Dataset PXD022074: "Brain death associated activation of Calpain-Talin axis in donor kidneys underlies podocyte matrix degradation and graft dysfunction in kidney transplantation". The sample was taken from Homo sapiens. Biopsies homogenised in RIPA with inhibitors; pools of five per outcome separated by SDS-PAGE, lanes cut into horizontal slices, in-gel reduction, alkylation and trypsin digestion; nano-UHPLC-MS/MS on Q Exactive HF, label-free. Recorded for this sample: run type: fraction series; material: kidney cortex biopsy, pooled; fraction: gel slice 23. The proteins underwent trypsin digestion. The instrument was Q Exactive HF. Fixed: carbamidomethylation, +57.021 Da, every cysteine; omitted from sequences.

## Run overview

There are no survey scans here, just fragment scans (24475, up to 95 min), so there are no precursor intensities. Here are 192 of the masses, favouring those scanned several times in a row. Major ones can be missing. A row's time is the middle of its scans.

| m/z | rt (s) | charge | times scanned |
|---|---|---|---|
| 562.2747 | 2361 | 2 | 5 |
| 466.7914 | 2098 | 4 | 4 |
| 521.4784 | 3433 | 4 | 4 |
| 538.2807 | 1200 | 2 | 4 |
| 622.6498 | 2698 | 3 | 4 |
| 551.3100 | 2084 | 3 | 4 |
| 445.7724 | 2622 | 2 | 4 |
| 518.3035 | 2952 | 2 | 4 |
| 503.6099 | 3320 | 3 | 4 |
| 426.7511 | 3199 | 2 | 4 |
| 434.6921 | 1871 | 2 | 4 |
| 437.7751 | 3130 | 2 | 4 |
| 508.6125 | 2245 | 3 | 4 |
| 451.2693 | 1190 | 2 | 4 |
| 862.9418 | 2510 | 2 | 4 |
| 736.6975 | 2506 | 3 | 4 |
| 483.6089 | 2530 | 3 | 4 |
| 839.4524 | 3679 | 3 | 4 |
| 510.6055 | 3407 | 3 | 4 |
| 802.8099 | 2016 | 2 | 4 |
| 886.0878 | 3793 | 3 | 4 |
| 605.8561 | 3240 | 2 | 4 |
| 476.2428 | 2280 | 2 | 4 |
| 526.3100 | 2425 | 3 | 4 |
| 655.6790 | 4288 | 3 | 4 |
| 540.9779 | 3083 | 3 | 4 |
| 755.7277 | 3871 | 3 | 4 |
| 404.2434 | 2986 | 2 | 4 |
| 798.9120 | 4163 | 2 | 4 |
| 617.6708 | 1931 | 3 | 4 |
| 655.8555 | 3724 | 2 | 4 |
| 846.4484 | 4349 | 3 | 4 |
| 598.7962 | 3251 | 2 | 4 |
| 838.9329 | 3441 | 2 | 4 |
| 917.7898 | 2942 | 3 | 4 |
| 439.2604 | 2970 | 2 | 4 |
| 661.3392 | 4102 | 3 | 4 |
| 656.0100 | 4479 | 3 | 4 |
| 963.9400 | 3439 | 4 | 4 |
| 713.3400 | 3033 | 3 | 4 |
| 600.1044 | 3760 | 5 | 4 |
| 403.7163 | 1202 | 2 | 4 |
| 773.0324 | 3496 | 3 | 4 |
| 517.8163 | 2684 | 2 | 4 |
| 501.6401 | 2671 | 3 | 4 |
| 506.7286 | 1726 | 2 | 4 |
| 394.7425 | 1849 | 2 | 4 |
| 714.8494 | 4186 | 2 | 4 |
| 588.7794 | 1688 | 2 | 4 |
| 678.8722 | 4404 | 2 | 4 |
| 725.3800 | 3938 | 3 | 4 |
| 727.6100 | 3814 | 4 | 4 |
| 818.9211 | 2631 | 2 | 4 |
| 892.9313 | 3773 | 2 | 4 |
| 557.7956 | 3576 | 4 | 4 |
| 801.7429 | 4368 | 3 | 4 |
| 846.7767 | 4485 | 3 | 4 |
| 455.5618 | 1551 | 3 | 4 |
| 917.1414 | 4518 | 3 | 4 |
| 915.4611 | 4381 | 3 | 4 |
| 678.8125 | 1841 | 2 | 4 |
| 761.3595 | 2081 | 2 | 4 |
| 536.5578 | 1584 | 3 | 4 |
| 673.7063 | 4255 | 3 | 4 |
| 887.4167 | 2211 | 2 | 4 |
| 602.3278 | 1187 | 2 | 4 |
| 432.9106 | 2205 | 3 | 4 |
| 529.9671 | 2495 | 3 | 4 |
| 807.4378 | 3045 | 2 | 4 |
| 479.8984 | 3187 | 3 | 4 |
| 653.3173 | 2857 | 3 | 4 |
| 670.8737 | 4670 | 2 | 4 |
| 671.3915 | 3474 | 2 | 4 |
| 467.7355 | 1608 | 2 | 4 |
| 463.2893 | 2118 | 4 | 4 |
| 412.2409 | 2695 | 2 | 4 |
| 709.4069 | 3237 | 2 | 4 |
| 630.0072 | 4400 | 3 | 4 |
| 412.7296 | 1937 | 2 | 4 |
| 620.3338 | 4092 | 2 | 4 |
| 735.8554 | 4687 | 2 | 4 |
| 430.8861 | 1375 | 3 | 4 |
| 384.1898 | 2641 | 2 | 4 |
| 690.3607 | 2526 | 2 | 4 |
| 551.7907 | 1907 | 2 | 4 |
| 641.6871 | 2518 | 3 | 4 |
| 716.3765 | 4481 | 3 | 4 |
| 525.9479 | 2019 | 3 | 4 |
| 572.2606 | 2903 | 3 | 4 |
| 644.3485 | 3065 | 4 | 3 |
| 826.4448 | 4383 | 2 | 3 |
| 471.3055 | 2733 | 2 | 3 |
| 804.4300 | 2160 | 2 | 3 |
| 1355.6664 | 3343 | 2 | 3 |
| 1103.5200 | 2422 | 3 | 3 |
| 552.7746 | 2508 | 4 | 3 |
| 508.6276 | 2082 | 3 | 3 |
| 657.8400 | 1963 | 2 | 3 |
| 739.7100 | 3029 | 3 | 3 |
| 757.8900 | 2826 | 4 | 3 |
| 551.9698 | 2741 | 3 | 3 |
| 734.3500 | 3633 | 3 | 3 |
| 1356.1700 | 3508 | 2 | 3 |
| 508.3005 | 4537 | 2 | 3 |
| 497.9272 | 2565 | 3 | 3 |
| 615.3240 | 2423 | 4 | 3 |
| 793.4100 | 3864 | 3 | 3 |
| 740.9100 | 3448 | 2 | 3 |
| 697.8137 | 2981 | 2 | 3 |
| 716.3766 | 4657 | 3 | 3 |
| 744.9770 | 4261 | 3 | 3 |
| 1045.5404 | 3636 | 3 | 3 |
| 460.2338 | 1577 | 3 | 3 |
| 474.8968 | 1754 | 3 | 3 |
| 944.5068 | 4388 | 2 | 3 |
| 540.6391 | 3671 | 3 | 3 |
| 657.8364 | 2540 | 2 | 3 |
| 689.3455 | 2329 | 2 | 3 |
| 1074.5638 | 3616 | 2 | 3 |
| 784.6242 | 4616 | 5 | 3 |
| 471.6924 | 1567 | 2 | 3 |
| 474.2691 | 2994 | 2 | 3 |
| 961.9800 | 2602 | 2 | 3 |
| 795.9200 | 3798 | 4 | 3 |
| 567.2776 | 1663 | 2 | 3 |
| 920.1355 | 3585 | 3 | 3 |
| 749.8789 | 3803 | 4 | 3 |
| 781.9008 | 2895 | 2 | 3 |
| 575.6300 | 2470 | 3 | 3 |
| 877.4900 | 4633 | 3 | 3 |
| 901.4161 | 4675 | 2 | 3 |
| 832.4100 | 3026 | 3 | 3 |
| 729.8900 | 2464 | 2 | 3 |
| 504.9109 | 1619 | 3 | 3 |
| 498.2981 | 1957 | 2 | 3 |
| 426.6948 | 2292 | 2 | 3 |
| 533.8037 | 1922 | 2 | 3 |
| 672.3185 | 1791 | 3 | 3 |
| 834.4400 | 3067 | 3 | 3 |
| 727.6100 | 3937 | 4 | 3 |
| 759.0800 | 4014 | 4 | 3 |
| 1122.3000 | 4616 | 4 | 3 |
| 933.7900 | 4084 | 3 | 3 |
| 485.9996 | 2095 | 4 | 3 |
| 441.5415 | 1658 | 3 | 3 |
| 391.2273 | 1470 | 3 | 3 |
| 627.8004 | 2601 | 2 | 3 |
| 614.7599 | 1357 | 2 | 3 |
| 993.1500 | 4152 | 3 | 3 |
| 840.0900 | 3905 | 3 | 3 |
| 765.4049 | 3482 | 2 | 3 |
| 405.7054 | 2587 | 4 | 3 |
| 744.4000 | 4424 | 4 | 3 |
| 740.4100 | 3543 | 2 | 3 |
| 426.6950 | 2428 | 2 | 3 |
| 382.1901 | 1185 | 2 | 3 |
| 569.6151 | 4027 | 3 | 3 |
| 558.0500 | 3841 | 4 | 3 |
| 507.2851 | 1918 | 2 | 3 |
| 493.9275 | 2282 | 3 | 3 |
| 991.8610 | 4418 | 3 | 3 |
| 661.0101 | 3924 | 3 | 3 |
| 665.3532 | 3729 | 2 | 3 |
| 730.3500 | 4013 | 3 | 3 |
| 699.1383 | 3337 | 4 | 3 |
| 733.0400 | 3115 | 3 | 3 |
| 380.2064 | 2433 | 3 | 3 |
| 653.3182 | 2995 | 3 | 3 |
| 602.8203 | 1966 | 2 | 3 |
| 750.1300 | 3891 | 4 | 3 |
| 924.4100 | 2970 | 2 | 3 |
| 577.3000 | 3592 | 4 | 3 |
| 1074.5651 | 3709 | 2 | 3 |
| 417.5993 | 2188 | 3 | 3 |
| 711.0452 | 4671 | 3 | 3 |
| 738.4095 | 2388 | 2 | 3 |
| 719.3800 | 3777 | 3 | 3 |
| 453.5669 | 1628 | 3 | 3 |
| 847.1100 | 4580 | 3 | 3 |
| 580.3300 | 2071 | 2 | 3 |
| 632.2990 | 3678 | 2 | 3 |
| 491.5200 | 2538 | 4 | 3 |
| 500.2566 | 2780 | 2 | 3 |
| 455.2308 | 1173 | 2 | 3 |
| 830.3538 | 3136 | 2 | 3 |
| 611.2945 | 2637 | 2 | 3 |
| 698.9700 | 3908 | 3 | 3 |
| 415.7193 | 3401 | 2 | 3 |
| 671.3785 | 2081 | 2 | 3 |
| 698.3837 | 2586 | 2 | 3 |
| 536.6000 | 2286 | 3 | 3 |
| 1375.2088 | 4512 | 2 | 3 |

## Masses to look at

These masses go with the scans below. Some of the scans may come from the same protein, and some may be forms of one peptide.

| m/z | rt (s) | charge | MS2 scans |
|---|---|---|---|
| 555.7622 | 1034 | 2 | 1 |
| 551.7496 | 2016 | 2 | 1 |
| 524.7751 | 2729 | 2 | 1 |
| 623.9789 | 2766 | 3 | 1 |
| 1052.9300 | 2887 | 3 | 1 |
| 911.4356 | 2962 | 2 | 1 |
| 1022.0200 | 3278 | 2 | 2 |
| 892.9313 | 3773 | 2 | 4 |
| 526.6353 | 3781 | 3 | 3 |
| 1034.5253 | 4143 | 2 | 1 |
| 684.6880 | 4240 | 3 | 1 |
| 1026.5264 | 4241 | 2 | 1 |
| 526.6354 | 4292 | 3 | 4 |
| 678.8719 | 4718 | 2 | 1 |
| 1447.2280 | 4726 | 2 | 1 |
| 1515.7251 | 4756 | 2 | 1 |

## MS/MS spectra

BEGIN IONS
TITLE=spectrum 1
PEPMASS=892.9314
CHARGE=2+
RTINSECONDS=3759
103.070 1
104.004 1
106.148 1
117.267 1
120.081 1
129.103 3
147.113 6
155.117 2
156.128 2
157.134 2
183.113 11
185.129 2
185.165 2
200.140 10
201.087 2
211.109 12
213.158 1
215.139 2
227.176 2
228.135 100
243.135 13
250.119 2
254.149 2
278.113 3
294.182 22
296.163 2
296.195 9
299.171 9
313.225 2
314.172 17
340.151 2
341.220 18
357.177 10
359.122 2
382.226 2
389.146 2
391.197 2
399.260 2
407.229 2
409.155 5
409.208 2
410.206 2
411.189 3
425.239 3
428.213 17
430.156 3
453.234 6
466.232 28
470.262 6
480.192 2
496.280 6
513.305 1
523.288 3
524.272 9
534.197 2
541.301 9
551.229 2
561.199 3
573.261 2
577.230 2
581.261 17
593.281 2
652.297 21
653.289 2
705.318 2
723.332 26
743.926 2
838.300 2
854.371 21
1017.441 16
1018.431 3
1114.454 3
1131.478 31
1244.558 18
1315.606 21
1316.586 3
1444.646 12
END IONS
Putative peptide: LNLEAINYMAADGDFK (firm)
From: Galectin-1 (LGALS1, P09382)
Peak assignments: 228.135 b2, 1131.478 y10, 466.232 y4, 723.332 y7, 294.182 y2, 854.371 y8, 1315.606 y12, 652.297 y6, 1244.558 y11, 341.220 b3, 314.172 internal-LEA, 428.213 internal-NLEA, 581.261 y5, 1017.441 y9, 243.135 internal-LE, 211.109 b2-NH3, 1444.646 y13, 200.140 a2, 357.177 internal-NLE, 524.272 b5-NH3, 299.171 internal-AIN, 541.301 b5, 453.234 b4-NH3, 147.113 y1, 470.262 b4, 409.155 internal-NYM, 278.113 internal-NY, 129.103 y1-H2O, 1114.454 y10-NH3, 523.288 b5-H2O, 480.192 internal-NYMA, 215.139 internal-LE-CO, 296.163 internal-LEA-H2O, 391.197 y3-H2O, 250.119 internal-NY-CO, 409.208 y3, 157.134 internal-AI-CO, 313.225 a3, 185.129 internal-AI, 359.122 internal-ADGD, 201.087 internal-EA, 705.318 y7-H2O, 513.305 a5, 120.081 imm(F)

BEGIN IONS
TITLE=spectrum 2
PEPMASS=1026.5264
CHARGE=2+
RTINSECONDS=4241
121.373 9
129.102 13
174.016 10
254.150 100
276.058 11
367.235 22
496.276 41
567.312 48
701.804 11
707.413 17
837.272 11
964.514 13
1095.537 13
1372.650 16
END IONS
Putative peptide: (+26)-LNLEAINYMAADGDFKIK (tentative)
From: Galectin-1 (LGALS1, P09382), if the peptide is right
Peak assignments: 254.150 b2, 567.312 b5, 496.276 b4, 367.235 b3, 707.413 y6, 1372.650 y12, 964.514 y9, 1095.537 y10, 129.102 y1-H2O

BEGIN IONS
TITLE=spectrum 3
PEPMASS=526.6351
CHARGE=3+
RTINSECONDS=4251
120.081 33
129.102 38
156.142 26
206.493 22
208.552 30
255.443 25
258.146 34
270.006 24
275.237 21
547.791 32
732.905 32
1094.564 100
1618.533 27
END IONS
Putative peptide: KAAVLIFANKQDMK via the M+1 peak (tentative)
From: ADP-ribosylation factor-like protein 5B (ARL5B, Q96KC2), if the peptide is right
Peak assignments: 1094.564 y9, 129.102 y1-H2O, 120.081 imm(F), 547.791 y9++

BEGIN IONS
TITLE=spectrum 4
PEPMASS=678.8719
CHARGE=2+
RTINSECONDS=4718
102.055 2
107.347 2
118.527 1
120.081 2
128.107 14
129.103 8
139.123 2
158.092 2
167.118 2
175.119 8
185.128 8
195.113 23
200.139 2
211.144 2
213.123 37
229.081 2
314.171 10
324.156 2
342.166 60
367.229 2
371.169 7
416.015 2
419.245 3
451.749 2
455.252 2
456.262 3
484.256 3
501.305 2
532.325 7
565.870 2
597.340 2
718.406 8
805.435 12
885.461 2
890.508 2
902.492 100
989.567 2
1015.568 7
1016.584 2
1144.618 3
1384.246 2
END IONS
Putative peptide: (ac)-ADILLREEDLK (fair)
From: Protein VAC14 homolog (VAC14, Q08AM6), if the peptide is right
Peak assignments: 902.492 y7, 342.166 b3, 314.171 a3, 129.103 y1-H2O, 1015.568 y8, 451.749 y7++, 885.461 y7-NH3, 229.081 b2, 324.156 b3-H2O, 102.055 imm(E), 455.252 b4

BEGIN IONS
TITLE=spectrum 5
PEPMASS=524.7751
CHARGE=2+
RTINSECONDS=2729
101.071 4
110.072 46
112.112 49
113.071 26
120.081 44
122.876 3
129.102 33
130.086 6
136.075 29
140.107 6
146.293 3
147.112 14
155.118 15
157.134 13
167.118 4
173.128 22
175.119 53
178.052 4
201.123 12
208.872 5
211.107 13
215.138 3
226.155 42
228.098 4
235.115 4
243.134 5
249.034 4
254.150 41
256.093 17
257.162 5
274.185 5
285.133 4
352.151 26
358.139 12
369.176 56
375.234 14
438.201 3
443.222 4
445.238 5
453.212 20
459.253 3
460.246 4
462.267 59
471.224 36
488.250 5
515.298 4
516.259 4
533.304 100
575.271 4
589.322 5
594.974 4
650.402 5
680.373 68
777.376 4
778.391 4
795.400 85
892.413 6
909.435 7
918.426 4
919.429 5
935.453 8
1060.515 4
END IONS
Putative peptide: (+26)-LNDFASTVR (good)
From: Cytochrome c oxidase subunit 5A, mitochondrial (COX5A, P20674)
Peak assignments: 533.304 y5, 795.400 y7, 680.373 y6, 462.267 y4, 369.176 b3, 175.119 y1, 112.112 a1, 120.081 imm(F), 226.155 a2, 254.150 b2, 352.151 b3-NH3, 173.128 internal-TV-CO, 375.234 y3, 201.123 internal-TV, 909.435 y8, 892.413 y8-NH3, 140.107 b1, 274.185 y2, 445.238 y4-NH3, 257.162 y2-NH3, 515.298 y5-H2O, 516.259 parent-NH3++

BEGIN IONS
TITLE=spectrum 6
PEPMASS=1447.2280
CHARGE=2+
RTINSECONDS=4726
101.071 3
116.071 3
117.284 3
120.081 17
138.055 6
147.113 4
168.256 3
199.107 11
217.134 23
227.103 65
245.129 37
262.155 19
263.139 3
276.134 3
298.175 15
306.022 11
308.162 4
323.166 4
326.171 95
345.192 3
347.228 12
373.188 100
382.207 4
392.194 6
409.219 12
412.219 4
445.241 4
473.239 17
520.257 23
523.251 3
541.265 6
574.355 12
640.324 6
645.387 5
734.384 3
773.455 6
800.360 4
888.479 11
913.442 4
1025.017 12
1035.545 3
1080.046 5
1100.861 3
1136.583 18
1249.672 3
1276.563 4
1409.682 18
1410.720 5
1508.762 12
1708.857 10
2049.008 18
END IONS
Putative peptide: (+26)-EAVFPFQPGSVAEVCITFDQANLTVK (good)
From: Galectin-1 (LGALS1, P09382)
Peak assignments: 373.188 internal-PFQ, 326.171 b3, 227.103 b2, 245.129 internal-FP, 217.134 internal-FP-CO, 520.257 internal-FPFQ, 1409.682 y12, 1136.583 y10, 2049.008 y19, 473.239 b4, 120.081 imm(F), 298.175 a3, 1025.017 y19++, 1508.762 y13, 574.355 y5, 347.228 y3, 888.479 y8, 199.107 a2, 1708.857 y15, 392.194 internal-FPF, 773.455 y7, 645.387 y6, 1080.046 y20-H2O++, 147.113 y1, 308.162 b3-H2O, 445.241 a4, 412.219 internal-PGSVA, 101.071 imm(Q), 276.134 internal-FQ, 1249.672 y11, 1035.545 y9

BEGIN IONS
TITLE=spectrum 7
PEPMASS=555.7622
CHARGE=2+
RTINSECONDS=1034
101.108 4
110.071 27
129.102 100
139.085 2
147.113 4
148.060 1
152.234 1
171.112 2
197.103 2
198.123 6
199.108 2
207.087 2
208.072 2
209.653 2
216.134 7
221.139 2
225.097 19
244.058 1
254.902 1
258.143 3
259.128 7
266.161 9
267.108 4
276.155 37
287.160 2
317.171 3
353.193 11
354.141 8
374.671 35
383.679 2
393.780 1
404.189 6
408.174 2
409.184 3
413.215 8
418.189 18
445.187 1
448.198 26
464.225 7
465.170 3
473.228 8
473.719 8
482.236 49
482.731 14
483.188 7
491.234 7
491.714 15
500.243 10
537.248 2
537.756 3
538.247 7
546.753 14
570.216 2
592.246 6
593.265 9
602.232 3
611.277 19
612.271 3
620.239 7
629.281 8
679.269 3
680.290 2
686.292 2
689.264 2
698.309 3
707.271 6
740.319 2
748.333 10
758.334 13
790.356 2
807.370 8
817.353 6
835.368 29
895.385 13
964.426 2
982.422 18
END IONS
Putative peptide: KSHEESHKE (firm)
From: Protein S100-A8 (S100A8, P05109)
Peak assignments: 482.236 b4, 276.155 y2, 835.368 b7, 110.071 imm(H), 448.198 y7++, 611.277 b5, 225.097 internal-SH, 418.189 b7++, 982.422 y8, 491.714 y8++, 546.753 parent-H2O++, 895.385 y7, 758.334 y6, 353.193 b3, 500.243 y4, 266.161 internal-HK, 593.265 b5-H2O, 807.370 a7, 473.228 b8-H2O++, 629.281 y5, 354.141 internal-SHE, 473.719 b8-NH3++, 413.215 y3, 216.134 b2, 464.225 b4-H2O, 259.128 y2-NH3, 198.123 b2-H2O, 817.353 b7-H2O, 267.108 internal-HE, 101.108 a1, 409.184 b7-H2O++, 698.309 b6, 258.143 y2-H2O, 199.108 b2-NH3, 207.087 internal-SH-H2O, 740.319 y6-H2O, 197.103 internal-SH-CO, 148.060 y1

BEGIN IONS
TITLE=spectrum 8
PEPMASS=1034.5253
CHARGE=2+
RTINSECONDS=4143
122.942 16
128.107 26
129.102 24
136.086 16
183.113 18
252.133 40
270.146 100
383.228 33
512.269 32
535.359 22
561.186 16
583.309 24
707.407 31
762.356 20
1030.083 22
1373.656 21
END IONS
Putative peptide: (ac)-LNLEAINYMAADGDFKIK (tentative)
From: Galectin-1 (LGALS1, P09382), if the peptide is right
Peak assignments: 270.146 b2, 252.133 b2-H2O, 383.228 b3, 512.269 b4, 707.407 y6, 128.107 a1, 583.309 b5, 129.102 y1-H2O, 535.359 y4

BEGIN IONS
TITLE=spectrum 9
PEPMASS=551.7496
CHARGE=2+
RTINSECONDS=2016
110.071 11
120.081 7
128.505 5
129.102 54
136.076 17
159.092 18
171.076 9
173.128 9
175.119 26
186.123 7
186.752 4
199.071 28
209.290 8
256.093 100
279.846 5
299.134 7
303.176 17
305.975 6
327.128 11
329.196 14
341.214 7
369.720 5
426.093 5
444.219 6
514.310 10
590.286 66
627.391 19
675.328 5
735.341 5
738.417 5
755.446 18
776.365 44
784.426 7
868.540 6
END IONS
Putative peptide: (+26)-DGGAWGTEQR (good)
From: Galectin-1 (LGALS1, P09382)
Peak assignments: 256.093 b3, 590.286 y5, 776.365 y6, 199.071 b2, 175.119 y1, 159.092 imm(W), 303.176 y2, 327.128 b4, 171.076 a2, 299.134 a4

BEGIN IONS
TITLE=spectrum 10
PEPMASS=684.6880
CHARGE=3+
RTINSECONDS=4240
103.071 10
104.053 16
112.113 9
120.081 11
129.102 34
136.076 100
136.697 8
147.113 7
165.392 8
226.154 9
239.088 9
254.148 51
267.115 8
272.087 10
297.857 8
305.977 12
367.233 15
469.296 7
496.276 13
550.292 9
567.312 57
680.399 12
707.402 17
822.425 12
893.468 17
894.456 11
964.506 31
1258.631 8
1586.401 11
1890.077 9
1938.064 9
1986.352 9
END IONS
Putative peptide: (+26)-LNLEAINYMAADGDFKIK (good)
From: Galectin-1 (LGALS1, P09382)
Peak assignments: 136.076 imm(Y), 567.312 b5, 254.148 b2, 129.102 y1-H2O, 964.506 y9, 893.468 y8, 707.402 y6, 104.053 imm(M), 367.233 b3, 496.276 b4, 680.399 b6, 822.425 y7, 120.081 imm(F), 112.113 a1, 550.292 b5-NH3, 226.154 a2, 1258.631 y11, 147.113 y1

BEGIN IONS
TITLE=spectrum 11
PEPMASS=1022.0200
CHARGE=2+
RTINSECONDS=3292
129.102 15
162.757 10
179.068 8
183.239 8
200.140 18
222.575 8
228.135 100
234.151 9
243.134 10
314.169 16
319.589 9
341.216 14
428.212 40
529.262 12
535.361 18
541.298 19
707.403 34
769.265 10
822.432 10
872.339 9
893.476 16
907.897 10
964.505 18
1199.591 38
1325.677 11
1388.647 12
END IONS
Putative peptide: LNLEAINYM(ox)AADGDFKIK via the M+1 peak (firm)
From: Galectin-1 (LGALS1, P09382)
Peak assignments: 228.135 b2, 428.212 internal-NLEA, 707.403 y6, 541.298 b5, 535.361 y4, 964.505 y9, 200.140 a2, 314.169 internal-LEA, 893.476 y8, 129.102 y1-H2O, 341.216 b3, 1388.647 y12, 243.134 internal-LE, 822.432 y7

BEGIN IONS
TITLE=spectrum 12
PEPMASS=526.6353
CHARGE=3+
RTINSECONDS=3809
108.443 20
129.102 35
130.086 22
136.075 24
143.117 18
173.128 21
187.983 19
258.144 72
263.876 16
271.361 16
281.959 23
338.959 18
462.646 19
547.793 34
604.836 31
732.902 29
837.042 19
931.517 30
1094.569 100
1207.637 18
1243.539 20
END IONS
Putative peptide: ISGLIYEETRGVLK (good)
From: Histone H4 (H4C1, P62805)
Peak assignments: 1094.569 y9, 258.144 b3, 129.102 y1-H2O, 547.793 y9++, 931.517 y8, 732.902 y13++, 136.075 imm(Y), 130.086 y1-NH3, 173.128 a2

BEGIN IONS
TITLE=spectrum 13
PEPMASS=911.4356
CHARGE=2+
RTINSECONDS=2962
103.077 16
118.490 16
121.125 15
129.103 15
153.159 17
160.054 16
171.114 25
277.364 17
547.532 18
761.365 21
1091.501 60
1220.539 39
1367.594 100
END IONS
Putative peptide: AVGNIFENTDQESLER (good)
From: Transcriptional and immune response regulator (TCIM, Q9NR00)
Peak assignments: 1367.594 y11, 1091.501 y9, 1220.539 y10, 171.114 b2, 761.365 y6

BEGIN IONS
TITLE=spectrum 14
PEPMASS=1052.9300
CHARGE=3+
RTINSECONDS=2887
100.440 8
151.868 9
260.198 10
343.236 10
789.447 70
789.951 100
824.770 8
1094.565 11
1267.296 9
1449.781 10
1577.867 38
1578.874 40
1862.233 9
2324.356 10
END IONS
Putative peptide: unknown

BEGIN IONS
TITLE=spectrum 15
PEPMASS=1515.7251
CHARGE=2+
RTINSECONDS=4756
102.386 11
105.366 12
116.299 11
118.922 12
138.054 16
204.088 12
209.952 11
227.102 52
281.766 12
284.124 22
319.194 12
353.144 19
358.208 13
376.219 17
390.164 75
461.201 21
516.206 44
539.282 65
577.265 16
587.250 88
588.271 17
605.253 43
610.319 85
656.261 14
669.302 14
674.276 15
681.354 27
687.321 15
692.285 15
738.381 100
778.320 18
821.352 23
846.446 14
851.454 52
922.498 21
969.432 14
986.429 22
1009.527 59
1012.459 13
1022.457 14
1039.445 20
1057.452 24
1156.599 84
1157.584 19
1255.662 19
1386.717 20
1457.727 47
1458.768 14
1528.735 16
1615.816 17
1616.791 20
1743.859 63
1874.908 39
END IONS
Putative peptide: SGPEYASFFAVMGASAAMVFSALGAAYGTAK (firm)
From: V-type proton ATPase 16 kDa proteolipid subunit c (ATP6V0C, P27449)
Peak assignments: 738.381 y8, 587.250 b6-H2O, 610.319 y6, 1156.599 y12, 390.164 internal-PEY, 539.282 y5, 1743.859 y19, 1009.527 y11, 227.102 internal-PE, 851.454 y9, 1457.727 y15, 516.206 b5-H2O, 605.253 b6, 1874.908 y20, 681.354 y7, 1057.452 b10, 821.352 b8-H2O, 284.124 internal-GPE, 986.429 b9, 461.201 internal-PEYA, 922.498 y10, 1039.445 b10-H2O, 1386.717 y14, 1255.662 y13, 353.144 b4-H2O, 1615.816 y17, 376.219 y4, 674.276 b7-H2O, 692.285 b7, 358.208 y4-H2O, 319.194 y3

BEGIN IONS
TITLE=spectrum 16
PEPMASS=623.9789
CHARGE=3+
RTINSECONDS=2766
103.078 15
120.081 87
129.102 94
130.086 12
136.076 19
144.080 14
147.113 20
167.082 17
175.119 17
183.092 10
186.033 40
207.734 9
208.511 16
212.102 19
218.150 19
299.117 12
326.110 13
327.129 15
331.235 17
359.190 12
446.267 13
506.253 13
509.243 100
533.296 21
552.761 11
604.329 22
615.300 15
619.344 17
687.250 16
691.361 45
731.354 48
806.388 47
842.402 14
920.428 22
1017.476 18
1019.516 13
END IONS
Putative peptide: TKEFLFSPNDSASDIAK (firm)
From: Ubiquitin-like protein 3 (UBL3, O95164)
Peak assignments: 509.243 y10++, 129.102 y1-H2O, 120.081 imm(F), 806.388 y8, 691.361 y7, 920.428 y9, 604.329 y6, 533.296 y5, 147.113 y1, 218.150 y2, 212.102 internal-PN, 1017.476 y10, 331.235 y3, 619.344 b5, 327.129 internal-PND, 446.267 y4, 506.253 b4, 359.190 b3, 130.086 y1-NH3, 552.761 y11++

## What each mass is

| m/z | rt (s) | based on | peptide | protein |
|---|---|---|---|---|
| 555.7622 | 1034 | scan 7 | KSHEESHKE | S100A8 |
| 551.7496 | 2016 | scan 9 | (+26)-DGGAWGTEQR | LGALS1 |
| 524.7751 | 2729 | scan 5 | (+26)-LNDFASTVR | COX5A |
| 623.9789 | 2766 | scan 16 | TKEFLFSPNDSASDIAK | UBL3 |
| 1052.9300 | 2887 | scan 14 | unknown | - |
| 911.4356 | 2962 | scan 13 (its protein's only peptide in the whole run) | AVGNIFENTDQESLER | TCIM (rests on one peptide) |
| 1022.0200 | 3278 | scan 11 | LNLEAINYM(ox)AADGDFKIK via the M+1 peak | LGALS1 |
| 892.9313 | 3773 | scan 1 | LNLEAINYMAADGDFK | LGALS1 |
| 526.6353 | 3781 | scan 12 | ISGLIYEETRGVLK | H4C1 |
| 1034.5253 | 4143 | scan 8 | (ac)-LNLEAINYMAADGDFKIK (only a guess) | LGALS1, if the peptide is right |
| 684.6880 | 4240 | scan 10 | (+26)-LNLEAINYMAADGDFKIK | LGALS1 |
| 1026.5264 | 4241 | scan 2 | (+26)-LNLEAINYMAADGDFKIK (only a guess) | LGALS1, if the peptide is right |
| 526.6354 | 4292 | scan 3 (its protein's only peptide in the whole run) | KAAVLIFANKQDMK via the M+1 peak (uncertain) | ARL5B, if the peptide is right (rests on one peptide) |
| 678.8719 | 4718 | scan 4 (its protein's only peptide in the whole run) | (ac)-ADILLREEDLK (uncertain) | VAC14, if the peptide is right (rests on one peptide) |
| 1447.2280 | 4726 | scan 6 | (+26)-EAVFPFQPGSVAEVCITFDQANLTVK | LGALS1 |
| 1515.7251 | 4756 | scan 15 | SGPEYASFFAVMGASAAMVFSALGAAYGTAK | ATP6V0C |

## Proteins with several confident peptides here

- Scans 1, 6, 9, 10 and 11: 4 peptides of Galectin-1 (LGALS1, P09382). These scans cover residues 65-100 and 113-130 of its 135 residues. Scans 2 and 8 may belong here too.